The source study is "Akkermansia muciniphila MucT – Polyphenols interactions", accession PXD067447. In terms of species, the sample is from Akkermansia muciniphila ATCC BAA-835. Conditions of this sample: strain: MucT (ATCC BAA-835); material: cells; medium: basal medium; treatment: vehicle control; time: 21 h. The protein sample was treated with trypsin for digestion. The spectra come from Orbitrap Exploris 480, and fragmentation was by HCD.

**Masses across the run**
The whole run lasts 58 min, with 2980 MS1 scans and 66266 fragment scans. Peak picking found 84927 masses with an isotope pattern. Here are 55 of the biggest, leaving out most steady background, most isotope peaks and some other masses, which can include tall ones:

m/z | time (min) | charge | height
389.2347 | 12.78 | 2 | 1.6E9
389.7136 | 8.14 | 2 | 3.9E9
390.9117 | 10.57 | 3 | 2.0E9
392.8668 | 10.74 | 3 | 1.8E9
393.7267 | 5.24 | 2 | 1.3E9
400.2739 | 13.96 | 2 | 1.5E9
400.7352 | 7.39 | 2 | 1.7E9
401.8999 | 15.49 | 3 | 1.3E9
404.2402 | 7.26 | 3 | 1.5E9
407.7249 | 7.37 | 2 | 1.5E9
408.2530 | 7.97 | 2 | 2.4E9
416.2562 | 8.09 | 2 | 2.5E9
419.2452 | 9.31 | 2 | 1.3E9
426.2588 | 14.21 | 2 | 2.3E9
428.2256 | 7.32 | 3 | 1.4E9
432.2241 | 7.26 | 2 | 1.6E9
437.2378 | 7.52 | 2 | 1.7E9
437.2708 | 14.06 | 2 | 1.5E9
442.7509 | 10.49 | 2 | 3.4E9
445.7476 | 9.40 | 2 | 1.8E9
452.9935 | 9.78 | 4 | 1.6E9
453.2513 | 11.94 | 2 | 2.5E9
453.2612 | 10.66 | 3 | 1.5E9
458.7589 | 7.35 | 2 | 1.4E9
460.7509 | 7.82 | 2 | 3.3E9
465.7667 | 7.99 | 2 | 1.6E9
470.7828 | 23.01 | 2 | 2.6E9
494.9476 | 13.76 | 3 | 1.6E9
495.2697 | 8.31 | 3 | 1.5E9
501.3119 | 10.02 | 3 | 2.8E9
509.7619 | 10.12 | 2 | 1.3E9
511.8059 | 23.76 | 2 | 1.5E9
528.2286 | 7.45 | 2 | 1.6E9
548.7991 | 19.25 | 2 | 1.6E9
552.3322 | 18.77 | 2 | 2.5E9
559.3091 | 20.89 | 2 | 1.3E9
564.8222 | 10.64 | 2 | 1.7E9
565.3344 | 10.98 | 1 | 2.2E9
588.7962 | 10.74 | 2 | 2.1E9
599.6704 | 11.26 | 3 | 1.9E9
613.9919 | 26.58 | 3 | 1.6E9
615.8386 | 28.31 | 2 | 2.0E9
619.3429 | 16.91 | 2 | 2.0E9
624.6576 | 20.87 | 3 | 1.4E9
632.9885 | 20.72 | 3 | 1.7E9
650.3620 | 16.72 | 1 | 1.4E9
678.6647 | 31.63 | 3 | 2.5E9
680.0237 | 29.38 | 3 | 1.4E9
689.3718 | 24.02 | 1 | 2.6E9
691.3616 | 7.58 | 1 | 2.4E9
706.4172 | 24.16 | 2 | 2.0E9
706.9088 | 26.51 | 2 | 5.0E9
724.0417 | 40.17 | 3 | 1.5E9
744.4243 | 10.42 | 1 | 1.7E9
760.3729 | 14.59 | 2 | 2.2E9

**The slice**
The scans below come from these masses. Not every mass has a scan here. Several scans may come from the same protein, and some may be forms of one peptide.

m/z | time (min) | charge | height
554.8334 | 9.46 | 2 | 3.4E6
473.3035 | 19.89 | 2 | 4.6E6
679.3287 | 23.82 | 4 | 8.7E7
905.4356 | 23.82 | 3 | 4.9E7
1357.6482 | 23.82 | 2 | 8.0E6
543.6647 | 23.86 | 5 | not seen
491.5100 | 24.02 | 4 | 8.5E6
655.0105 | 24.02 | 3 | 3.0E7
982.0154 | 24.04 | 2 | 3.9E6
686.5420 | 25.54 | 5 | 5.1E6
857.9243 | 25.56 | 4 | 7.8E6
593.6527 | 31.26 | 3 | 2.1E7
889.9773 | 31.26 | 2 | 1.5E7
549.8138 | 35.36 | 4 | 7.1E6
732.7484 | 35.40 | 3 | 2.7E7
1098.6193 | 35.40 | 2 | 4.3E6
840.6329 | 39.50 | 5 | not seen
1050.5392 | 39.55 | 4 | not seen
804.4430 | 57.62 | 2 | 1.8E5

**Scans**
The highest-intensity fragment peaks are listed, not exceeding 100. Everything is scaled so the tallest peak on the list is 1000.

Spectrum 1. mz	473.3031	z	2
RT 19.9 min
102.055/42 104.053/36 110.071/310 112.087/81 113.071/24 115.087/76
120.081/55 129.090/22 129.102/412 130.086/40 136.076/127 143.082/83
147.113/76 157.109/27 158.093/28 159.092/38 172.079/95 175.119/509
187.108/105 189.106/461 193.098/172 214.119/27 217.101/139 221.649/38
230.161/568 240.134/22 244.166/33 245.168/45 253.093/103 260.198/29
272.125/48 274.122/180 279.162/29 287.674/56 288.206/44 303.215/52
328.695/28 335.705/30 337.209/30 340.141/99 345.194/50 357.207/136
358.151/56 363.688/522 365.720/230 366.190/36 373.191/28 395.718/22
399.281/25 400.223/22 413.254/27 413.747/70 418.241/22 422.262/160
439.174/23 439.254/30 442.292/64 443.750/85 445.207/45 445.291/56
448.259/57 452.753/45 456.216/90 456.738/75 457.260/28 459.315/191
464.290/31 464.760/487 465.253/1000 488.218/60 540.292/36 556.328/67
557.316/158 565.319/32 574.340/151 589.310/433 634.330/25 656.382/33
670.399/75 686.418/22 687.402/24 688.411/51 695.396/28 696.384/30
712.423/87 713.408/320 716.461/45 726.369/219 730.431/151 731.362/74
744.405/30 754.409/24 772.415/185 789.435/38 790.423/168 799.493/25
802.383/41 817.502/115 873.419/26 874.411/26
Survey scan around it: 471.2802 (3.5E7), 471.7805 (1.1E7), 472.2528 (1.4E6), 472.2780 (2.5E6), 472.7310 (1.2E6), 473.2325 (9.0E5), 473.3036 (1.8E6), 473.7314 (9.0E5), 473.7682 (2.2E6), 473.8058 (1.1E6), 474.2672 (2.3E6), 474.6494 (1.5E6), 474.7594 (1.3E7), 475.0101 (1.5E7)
Sequence: KTTLELLK, strong
Fragment matches:
147.11: y1
260.20: y2
716.46: y6
817.50: y7
686.42: b6
799.49: b7
129.10: y1-H2O
130.09: y1-NH3
464.29: parent-H2O²⁺
102.06: imm(E)

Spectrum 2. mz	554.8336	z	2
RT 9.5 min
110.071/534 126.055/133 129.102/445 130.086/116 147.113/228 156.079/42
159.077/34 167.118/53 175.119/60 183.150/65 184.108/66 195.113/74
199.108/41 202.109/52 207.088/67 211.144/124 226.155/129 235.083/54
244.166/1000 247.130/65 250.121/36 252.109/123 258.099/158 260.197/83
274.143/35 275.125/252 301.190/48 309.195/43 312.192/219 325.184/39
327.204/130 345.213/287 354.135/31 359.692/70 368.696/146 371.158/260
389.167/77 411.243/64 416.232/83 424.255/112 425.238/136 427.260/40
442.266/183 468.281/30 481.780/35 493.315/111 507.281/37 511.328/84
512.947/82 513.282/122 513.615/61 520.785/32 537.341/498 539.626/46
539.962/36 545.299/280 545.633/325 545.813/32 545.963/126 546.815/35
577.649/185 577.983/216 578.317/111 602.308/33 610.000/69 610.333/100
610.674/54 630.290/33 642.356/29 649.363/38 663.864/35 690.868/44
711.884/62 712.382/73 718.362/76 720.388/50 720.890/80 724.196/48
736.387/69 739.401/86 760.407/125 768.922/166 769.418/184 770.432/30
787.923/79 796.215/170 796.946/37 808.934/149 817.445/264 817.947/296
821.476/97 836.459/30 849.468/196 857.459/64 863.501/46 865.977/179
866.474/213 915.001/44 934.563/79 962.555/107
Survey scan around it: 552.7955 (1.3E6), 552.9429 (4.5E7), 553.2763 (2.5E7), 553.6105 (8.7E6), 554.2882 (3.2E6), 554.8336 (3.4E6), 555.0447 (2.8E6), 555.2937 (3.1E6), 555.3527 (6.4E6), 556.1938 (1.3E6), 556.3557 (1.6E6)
Sequence: VNRHAASLLK, very strong
Fragment matches:
147.11: y1
260.20: y2
507.28: b4
578.32: b5
325.18: b6²⁺
736.39: b7
368.70: b7²⁺
849.47: b8
425.24: b8²⁺
962.56: b9
481.78: b9²⁺
129.10: y1-H2O
130.09: y1-NH3
359.69: b7-H2O²⁺
416.23: b8-H2O²⁺
821.48: a8
934.56: a9
110.07: imm(H)

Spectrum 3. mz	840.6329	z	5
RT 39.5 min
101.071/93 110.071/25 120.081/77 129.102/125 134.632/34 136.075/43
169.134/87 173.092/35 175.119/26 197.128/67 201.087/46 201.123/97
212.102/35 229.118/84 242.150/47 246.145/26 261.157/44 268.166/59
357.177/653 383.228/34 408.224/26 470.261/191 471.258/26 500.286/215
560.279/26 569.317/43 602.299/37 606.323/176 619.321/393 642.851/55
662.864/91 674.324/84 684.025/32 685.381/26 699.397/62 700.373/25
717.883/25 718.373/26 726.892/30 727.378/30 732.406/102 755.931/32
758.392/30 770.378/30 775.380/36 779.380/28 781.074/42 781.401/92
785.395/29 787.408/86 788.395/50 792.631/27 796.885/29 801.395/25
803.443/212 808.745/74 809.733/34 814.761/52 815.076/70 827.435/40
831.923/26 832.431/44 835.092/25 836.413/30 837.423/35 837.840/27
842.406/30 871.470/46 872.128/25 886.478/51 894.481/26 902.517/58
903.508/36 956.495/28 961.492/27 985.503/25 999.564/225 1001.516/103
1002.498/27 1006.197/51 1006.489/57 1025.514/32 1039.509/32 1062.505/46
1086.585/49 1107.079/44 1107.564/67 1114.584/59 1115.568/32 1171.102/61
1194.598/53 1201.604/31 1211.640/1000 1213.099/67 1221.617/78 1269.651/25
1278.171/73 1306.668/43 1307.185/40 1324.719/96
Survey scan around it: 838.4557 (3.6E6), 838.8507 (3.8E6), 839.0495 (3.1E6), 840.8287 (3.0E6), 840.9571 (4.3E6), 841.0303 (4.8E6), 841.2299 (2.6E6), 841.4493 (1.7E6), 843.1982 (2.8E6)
Sequence: AEENKKPNILFIITDDHAYQTLGTGNNDSPVALPNFNK, very strong
Fragment matches:
261.16: y2
408.22: y3
619.32: y5
732.41: y6
803.44: y7
902.52: y8
999.56: y9
500.29: y9²⁺
1086.59: y10
1201.60: y11
201.09: b2
700.37: b6
569.32: b10²⁺
642.85: b11²⁺
699.40: b12²⁺
755.93: b13²⁺
1025.51: b18²⁺
684.03: b18³⁺
1107.08: b19²⁺
1171.10: b20²⁺
781.07: b20³⁺
1221.62: b21²⁺
814.76: b21³⁺
1278.17: b22²⁺
1306.67: b23²⁺
129.10: y1-H2O
602.30: y5-NH3
785.40: y15-H2O²⁺
985.50: y19-NH3²⁺
1213.10: b21-NH3²⁺
1269.65: b22-NH3²⁺
173.09: a2
268.17: internal-PVA
101.07: imm(Q)
110.07: imm(H)
120.08: imm(F)
136.08: imm(Y)

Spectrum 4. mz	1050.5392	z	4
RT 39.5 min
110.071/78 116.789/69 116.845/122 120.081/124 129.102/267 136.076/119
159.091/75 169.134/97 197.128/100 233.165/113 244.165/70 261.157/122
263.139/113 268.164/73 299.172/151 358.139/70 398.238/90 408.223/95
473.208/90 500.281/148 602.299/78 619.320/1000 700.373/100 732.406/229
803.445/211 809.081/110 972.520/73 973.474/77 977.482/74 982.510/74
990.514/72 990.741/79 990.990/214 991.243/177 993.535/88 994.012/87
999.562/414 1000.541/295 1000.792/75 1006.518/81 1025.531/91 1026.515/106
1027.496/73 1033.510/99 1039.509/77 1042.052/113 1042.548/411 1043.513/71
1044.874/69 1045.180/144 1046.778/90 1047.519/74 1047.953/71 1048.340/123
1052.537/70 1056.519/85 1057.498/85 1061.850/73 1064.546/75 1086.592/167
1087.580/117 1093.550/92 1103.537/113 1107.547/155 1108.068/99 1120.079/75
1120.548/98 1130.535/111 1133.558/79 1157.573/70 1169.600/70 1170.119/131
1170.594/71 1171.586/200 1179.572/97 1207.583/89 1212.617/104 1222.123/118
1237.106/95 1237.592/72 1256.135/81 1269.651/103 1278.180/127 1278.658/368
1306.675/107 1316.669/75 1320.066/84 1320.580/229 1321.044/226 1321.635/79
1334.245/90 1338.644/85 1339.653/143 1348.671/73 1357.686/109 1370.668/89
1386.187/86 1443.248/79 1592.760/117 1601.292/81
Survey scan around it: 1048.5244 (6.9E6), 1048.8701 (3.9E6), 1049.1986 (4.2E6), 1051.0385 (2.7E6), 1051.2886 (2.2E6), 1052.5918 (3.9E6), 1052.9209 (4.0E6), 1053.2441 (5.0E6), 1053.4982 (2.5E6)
Same neutral mass as scan 3, at another charge and at about the same time. The peaks in common include scan 3's y2, y3, y5, y6, y7, y9, y9²⁺ and y10.
Sequence: AEENKKPNILFIITDDHAYQTLGTGNNDSPVALPNFNK, strong
Fragment matches:
261.16: y2
408.22: y3
619.32: y5
732.41: y6
803.45: y7
999.56: y9
500.28: y9²⁺
1086.59: y10
994.01: y19²⁺
1179.57: y22²⁺
1237.11: y23²⁺
700.37: b6
1025.53: b18²⁺
1278.18: b22²⁺
1306.68: b23²⁺
129.10: y1-H2O
602.30: y5-NH3
1170.59: y22-H2O²⁺
1006.52: b9-H2O
1212.62: b21-H2O²⁺
1269.65: b22-NH3²⁺
1348.67: b24-NH3²⁺
268.16: internal-PVA
110.07: imm(H)
120.08: imm(F)
136.08: imm(Y)

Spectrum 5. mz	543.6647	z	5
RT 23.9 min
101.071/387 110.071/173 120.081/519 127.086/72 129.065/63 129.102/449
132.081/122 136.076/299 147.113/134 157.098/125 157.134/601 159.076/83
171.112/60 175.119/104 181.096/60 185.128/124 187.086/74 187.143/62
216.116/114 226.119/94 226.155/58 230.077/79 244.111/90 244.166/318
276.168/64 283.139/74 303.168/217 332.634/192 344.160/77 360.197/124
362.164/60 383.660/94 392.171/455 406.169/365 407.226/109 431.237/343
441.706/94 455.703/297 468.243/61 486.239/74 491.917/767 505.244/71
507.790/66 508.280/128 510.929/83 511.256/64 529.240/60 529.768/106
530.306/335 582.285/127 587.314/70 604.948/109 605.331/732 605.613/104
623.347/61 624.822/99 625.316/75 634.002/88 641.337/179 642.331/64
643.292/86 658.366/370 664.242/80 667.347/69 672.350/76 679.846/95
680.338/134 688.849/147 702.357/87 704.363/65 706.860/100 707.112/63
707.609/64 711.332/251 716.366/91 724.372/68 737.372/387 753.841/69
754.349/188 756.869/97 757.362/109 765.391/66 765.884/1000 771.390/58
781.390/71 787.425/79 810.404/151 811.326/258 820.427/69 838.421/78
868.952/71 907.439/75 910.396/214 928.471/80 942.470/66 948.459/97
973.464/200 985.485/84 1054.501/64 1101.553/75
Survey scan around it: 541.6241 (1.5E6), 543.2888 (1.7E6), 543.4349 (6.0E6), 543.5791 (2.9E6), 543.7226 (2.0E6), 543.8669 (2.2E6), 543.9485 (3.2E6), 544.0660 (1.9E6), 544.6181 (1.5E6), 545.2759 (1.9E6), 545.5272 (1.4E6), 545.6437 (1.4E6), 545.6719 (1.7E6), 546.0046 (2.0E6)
Sequence: HSHMNGFVFNGQRPLDGSQPTYPK, very strong
Fragment matches:
147.11: y1
244.17: y2
407.23: y3
508.28: y4
605.33: y5
303.17: y5²⁺
820.43: y7
679.85: y12²⁺
362.16: b3
332.63: b6²⁺
811.33: b7
406.17: b7²⁺
910.40: b8
455.70: b8²⁺
529.24: b9²⁺
129.10: y1-H2O
226.16: y2-H2O
587.31: y5-H2O
716.37: y6-NH3
101.07: imm(Q)
110.07: imm(H)
120.08: imm(F)
136.08: imm(Y)

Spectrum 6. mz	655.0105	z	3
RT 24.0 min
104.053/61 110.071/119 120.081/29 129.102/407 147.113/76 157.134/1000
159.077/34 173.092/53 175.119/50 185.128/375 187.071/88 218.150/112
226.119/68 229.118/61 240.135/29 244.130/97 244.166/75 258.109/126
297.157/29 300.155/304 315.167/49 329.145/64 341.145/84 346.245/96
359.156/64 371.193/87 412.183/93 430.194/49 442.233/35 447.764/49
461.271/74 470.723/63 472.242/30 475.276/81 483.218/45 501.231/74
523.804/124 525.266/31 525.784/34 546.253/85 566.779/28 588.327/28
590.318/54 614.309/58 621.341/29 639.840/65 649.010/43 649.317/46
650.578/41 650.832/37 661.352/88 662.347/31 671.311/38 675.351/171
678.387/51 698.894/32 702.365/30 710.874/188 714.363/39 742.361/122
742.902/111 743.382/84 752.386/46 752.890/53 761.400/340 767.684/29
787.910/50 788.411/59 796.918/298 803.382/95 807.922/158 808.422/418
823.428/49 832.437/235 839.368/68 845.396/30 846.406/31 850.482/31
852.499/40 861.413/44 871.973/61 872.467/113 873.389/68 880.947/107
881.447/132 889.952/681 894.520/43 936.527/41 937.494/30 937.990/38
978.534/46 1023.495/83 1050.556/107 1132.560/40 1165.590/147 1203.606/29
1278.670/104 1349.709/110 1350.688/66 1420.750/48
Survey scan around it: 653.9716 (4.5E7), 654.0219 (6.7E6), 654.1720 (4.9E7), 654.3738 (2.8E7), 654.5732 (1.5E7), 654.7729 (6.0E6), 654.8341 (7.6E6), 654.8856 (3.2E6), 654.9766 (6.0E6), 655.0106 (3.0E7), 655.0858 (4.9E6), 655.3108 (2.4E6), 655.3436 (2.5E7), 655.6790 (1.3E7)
Sequence: ALDAATAALDNKFAEDKAK, very strong
Fragment matches:
147.11: y1
218.15: y2
346.25: y3
461.27: y4
590.32: y5
661.35: y6
808.42: y7
1050.56: y9
525.78: y9²⁺
1165.59: y10
1278.67: y11
639.84: y11²⁺
1349.71: y12
675.35: y12²⁺
1420.75: y13
710.87: y13²⁺
761.40: y14²⁺
796.92: y15²⁺
832.44: y16²⁺
889.95: y17²⁺
185.13: b2
300.16: b3
371.19: b4
442.23: b5
614.31: b7
129.10: y1-H2O
702.37: y13-NH3²⁺
752.89: y14-NH3²⁺
787.91: y15-H2O²⁺
788.41: y15-NH3²⁺
823.43: y16-H2O²⁺
880.95: y17-H2O²⁺
937.49: y18-H2O²⁺
525.27: b6-H2O
157.13: a2
649.01: parent-H2O³⁺
159.08: internal-DA-CO
173.09: internal-AT
187.07: internal-DA
229.12: internal-LD
244.13: internal-DK
258.11: internal-DAA
315.17: internal-DKA
359.16: internal-DAAT
120.08: imm(F)
881.45: y17-H2O²⁺ isotope
937.99: y18-H2O²⁺ isotope

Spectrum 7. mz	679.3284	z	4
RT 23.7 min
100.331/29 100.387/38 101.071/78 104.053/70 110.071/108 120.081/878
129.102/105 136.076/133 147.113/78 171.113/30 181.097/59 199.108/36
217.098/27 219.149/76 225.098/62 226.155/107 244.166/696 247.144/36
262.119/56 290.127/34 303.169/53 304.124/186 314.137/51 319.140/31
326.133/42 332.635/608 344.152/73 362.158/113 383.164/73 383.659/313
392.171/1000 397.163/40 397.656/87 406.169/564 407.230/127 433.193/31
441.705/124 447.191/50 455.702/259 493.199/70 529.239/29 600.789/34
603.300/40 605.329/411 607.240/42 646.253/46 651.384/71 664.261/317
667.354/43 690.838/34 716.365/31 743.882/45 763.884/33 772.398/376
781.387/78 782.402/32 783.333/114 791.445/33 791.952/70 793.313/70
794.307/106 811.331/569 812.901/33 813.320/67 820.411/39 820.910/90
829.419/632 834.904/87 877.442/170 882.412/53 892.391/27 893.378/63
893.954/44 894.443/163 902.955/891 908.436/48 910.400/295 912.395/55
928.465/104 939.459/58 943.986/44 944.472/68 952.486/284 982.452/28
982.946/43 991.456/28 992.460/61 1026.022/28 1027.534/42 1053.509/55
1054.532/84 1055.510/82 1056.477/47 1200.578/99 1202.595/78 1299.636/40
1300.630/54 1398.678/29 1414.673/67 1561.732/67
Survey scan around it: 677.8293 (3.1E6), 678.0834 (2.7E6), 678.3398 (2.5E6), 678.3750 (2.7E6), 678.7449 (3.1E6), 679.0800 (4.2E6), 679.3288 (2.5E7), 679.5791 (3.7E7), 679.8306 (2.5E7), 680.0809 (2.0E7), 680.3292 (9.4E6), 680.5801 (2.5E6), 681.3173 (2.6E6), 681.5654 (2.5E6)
Same neutral mass as scan 5, in a different charge state and at about the same time. The peaks in common include scan 5's b8, b8²⁺, b9²⁺, y1, y2, y3, y5 and y5²⁺.
Sequence: HSHMNGFVFNGQRPLDGSQPTYPK, very strong
Fragment matches:
147.11: y1
244.17: y2
407.23: y3
605.33: y5
303.17: y5²⁺
877.44: y8
992.46: y9
1202.60: y11
743.88: y13²⁺
772.40: y14²⁺
829.42: y15²⁺
902.96: y16²⁺
952.49: y17²⁺
1026.02: y18²⁺
1054.53: y19²⁺
225.10: b2
362.16: b3
493.20: b4
607.24: b5
304.12: b5²⁺
664.26: b6
332.64: b6²⁺
811.33: b7
406.17: b7²⁺
910.40: b8
455.70: b8²⁺
529.24: b9²⁺
991.46: b18²⁺
129.10: y1-H2O
226.16: y2-H2O
716.37: y6-NH3
763.88: y14-NH3²⁺
820.91: y15-NH3²⁺
893.95: y16-H2O²⁺
894.44: y16-NH3²⁺
646.25: b6-H2O
793.31: b7-H2O
794.31: b7-NH3
397.16: b7-H2O²⁺
397.66: b7-NH3²⁺
892.39: b8-H2O
893.38: b8-NH3
447.19: b8-NH3²⁺
982.45: b18-H2O²⁺
982.95: b18-NH3²⁺
783.33: a7
171.11: internal-PT-CO
181.10: internal-PT-H2O
199.11: internal-PT
219.15: internal-FV-CO
247.14: internal-FV
262.12: internal-FN
319.14: internal-NGF
101.07: imm(Q)
104.05: imm(M)
110.07: imm(H)
120.08: imm(F)
136.08: imm(Y)

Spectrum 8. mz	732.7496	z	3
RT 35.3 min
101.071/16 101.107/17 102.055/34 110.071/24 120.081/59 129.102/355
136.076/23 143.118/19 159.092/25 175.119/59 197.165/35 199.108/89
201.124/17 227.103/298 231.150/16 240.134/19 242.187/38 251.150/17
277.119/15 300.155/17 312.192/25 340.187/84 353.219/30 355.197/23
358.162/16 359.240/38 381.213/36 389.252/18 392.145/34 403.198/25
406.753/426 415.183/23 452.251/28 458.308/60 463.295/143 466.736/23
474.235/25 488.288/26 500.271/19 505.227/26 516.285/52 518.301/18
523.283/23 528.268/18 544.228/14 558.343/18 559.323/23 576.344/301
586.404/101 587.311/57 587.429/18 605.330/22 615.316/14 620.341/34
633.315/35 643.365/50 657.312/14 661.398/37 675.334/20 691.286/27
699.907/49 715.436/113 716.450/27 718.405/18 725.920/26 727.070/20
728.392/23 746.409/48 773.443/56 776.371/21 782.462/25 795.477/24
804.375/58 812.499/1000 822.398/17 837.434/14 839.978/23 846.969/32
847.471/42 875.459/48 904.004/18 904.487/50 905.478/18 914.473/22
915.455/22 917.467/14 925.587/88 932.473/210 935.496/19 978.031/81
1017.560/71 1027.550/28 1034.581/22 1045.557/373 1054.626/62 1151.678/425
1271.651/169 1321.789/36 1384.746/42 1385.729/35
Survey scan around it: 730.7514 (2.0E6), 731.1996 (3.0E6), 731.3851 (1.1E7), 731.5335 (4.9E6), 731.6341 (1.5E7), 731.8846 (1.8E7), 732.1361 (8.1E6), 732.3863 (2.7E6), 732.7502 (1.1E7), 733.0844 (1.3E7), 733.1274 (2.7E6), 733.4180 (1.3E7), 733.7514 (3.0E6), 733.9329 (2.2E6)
Sequence: KIFEDLEGLPEIPEKVALR, very strong
Fragment matches:
175.12: y1
359.24: y3
458.31: y4
586.40: y5
812.50: y7
406.75: y7²⁺
925.59: y8
463.30: y8²⁺
1054.63: y9
1151.68: y10
576.34: y10²⁺
1321.79: y12
661.40: y12²⁺
725.92: y13²⁺
782.46: y14²⁺
839.98: y15²⁺
904.49: y16²⁺
978.03: y17²⁺
1034.58: y18²⁺
242.19: b2
389.25: b3
518.30: b4
746.41: b6
875.46: b7
932.47: b8
466.74: b8²⁺
1045.56: b9
523.28: b9²⁺
1271.65: b11
1384.75: b12
795.48: y7-NH3
615.32: b5-H2O
728.39: b6-H2O
914.47: b8-H2O
915.46: b8-NH3
1027.55: b9-H2O
101.11: a1
1017.56: a9
727.07: parent-NH3³⁺
199.11: internal-PE-CO
227.10: internal-PE
277.12: internal-FE
300.16: internal-LEG
340.19: internal-LPE
355.20: internal-PEK
358.16: internal-EDL
392.15: internal-FED
415.18: internal-DLEG
505.23: internal-IFED
102.06: imm(E)
120.08: imm(F)

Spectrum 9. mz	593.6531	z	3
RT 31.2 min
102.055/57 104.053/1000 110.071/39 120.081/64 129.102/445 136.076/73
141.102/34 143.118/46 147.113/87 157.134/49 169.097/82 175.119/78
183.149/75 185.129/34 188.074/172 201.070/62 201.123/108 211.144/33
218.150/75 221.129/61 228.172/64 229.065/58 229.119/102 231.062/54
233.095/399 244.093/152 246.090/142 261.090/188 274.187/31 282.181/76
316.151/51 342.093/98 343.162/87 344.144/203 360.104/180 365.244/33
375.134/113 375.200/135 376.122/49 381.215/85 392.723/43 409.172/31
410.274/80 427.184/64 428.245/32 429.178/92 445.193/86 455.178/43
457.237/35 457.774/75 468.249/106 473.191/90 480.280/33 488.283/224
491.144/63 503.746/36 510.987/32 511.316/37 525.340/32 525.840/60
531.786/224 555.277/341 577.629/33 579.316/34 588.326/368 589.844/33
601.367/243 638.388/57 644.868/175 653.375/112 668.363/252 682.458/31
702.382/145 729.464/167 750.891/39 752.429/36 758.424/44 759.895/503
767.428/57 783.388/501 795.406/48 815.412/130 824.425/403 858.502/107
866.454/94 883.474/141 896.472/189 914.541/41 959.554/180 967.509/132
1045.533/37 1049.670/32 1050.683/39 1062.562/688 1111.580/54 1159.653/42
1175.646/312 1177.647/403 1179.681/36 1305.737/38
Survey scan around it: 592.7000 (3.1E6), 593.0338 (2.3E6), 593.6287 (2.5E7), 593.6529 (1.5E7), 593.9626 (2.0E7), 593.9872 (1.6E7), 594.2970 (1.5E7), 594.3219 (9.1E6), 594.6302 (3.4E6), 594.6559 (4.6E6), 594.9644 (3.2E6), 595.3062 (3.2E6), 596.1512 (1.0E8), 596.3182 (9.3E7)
Sequence: MNEVKPIALDLSSYAK, very strong
Fragment matches:
147.11: y1
218.15: y2
381.22: y3
468.25: y4
555.28: y5
668.36: y6
783.39: y7
896.47: y8
967.51: y9
1177.65: y11
1305.74: y12
653.38: y12²⁺
767.43: y14²⁺
246.09: b2
375.13: b3
883.47: b8
1111.58: b10
129.10: y1-H2O
201.12: y2-NH3
758.42: y14-H2O²⁺
229.07: b2-NH3
795.41: b7-NH3
157.13: internal-IA-CO
183.15: internal-PI-CO
185.13: internal-IA
211.14: internal-PI
228.17: internal-VK
229.12: internal-EV
244.09: internal-NE
282.18: internal-PIA
316.15: internal-DLS
343.16: internal-NEV
409.17: internal-SSYA
410.27: internal-KPIA
102.06: imm(E)
104.05: imm(M)
136.08: imm(Y)
Probably mixed in: MEDDIICTEKIIAER, charge 3, m/z 593.63; its peaks: y1 175.12, b2 261.09, y3 375.20, y4 488.28, b4 491.14, y5 601.37, y6 729.46, y7 858.50, y8 959.55, y9 1062.56, y10 1175.65

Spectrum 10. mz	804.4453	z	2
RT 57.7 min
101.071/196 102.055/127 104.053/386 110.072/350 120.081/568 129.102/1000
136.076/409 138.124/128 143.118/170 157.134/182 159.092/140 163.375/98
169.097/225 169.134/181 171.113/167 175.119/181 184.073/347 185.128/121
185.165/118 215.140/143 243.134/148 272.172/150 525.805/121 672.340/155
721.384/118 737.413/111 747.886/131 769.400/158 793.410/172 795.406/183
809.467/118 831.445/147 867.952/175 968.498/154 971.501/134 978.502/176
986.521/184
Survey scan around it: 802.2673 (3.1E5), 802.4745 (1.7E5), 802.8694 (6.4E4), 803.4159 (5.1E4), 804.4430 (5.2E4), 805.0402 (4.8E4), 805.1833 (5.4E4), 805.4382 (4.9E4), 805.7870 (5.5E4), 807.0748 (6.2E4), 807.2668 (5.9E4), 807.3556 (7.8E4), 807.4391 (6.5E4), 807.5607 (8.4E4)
Sequence: no confident match

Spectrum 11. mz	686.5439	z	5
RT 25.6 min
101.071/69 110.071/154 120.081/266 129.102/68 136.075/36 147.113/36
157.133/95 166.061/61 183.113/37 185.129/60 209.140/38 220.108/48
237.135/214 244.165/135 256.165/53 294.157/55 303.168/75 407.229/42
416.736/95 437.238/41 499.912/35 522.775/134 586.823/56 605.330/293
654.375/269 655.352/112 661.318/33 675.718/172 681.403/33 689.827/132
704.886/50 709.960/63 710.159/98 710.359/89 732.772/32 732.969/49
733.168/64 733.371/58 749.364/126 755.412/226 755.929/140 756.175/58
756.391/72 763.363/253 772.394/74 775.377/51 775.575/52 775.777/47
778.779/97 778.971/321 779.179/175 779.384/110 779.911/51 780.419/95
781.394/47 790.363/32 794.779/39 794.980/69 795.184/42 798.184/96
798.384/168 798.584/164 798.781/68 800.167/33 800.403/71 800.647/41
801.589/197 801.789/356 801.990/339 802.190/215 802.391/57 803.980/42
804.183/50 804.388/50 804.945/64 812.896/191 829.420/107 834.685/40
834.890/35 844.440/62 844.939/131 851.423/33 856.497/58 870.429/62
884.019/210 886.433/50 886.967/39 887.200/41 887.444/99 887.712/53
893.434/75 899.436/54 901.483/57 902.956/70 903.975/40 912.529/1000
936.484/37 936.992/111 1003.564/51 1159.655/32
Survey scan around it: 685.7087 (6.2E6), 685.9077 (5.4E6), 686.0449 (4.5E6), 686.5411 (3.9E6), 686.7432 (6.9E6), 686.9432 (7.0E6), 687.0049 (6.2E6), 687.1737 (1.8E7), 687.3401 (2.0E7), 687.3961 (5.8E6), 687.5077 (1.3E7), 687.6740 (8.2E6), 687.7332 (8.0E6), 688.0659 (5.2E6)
Compared with scan 5, this peptide measures about 714.40 Da heavier. Shared peaks include scan 5's y1, y2, y3, y5 and y5²⁺. Moved by the same mass, divided by the ion's charge: that scan's b6²⁺ to 689.83 (b13²⁺ here), b7²⁺ to 763.36 (b14²⁺ here), b8²⁺ to 812.90 (b15²⁺ here), b9²⁺ to 886.43 (b16²⁺ here).
Sequence: ACILTGRHSHMNGFVFNGQRPLDGSQPTYPK, strong
Fragment matches:
147.11: y1
244.17: y2
407.23: y3
605.33: y5
303.17: y5²⁺
772.39: y14²⁺
829.42: y15²⁺
902.96: y16²⁺
661.32: b12²⁺
689.83: b13²⁺
763.36: b14²⁺
812.90: b15²⁺
886.43: b16²⁺
775.38: b21³⁺
851.42: b23³⁺
870.43: b24³⁺
899.44: b25³⁺
129.10: y1-H2O
804.39: b15-NH3²⁺
101.07: imm(Q)
110.07: imm(H)
120.08: imm(F)
136.08: imm(Y)

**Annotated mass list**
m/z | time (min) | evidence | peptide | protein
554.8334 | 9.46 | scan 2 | VNRHAASLLK | Secreted protein (B2UMM9)
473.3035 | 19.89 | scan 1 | KTTLELLK | Secreted protein (B2UMM9)
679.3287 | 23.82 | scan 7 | HSHMNGFVFNGQRPLDGSQPTYPK | Sulfatase (B2UR15)
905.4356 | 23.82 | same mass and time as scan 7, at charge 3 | HSHMNGFVFNGQRPLDGSQPTYPK | Sulfatase (B2UR15)
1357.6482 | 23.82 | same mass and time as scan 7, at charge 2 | HSHMNGFVFNGQRPLDGSQPTYPK | Sulfatase (B2UR15)
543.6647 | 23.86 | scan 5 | HSHMNGFVFNGQRPLDGSQPTYPK | Sulfatase (B2UR15)
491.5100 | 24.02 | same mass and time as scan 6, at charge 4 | ALDAATAALDNKFAEDKAK | Secreted protein (B2UMM9)
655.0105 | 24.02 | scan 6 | ALDAATAALDNKFAEDKAK | Secreted protein (B2UMM9)
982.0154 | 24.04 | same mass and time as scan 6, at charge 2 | ALDAATAALDNKFAEDKAK | Secreted protein (B2UMM9)
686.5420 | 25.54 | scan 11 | ACILTGRHSHMNGFVFNGQRPLDGSQPTYPK | Sulfatase (B2UR15)
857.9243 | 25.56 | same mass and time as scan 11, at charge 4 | ACILTGRHSHMNGFVFNGQRPLDGSQPTYPK | Sulfatase (B2UR15)
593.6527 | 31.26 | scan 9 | MNEVKPIALDLSSYAK | Secreted protein (B2UMM9)
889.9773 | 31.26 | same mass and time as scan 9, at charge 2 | MNEVKPIALDLSSYAK | Secreted protein (B2UMM9)
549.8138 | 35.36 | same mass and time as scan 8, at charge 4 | KIFEDLEGLPEIPEKVALR | Secreted protein (B2UMM9)
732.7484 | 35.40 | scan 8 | KIFEDLEGLPEIPEKVALR | Secreted protein (B2UMM9)
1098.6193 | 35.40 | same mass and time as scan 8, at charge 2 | KIFEDLEGLPEIPEKVALR | Secreted protein (B2UMM9)
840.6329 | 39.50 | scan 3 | AEENKKPNILFIITDDHAYQTLGTGNNDSPVALPNFNK | Sulfatase (B2UR15)
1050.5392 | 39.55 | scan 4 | AEENKKPNILFIITDDHAYQTLGTGNNDSPVALPNFNK | Sulfatase (B2UR15)
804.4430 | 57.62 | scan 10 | unknown | -

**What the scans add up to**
- Scans 1, 2, 6, 8 and 9: 5 peptides of Secreted protein (Amuc_1767, B2UMM9). These scans cover residues 75-93, 126-141, 149-158, 203-221 and 281-288 of its 296 residues.
- Scans 3, 4, 5, 7 and 11: 3 peptides of Sulfatase (Amuc_1074, B2UR15). These scans cover residues 26-63 and 86-116 of its 552 residues.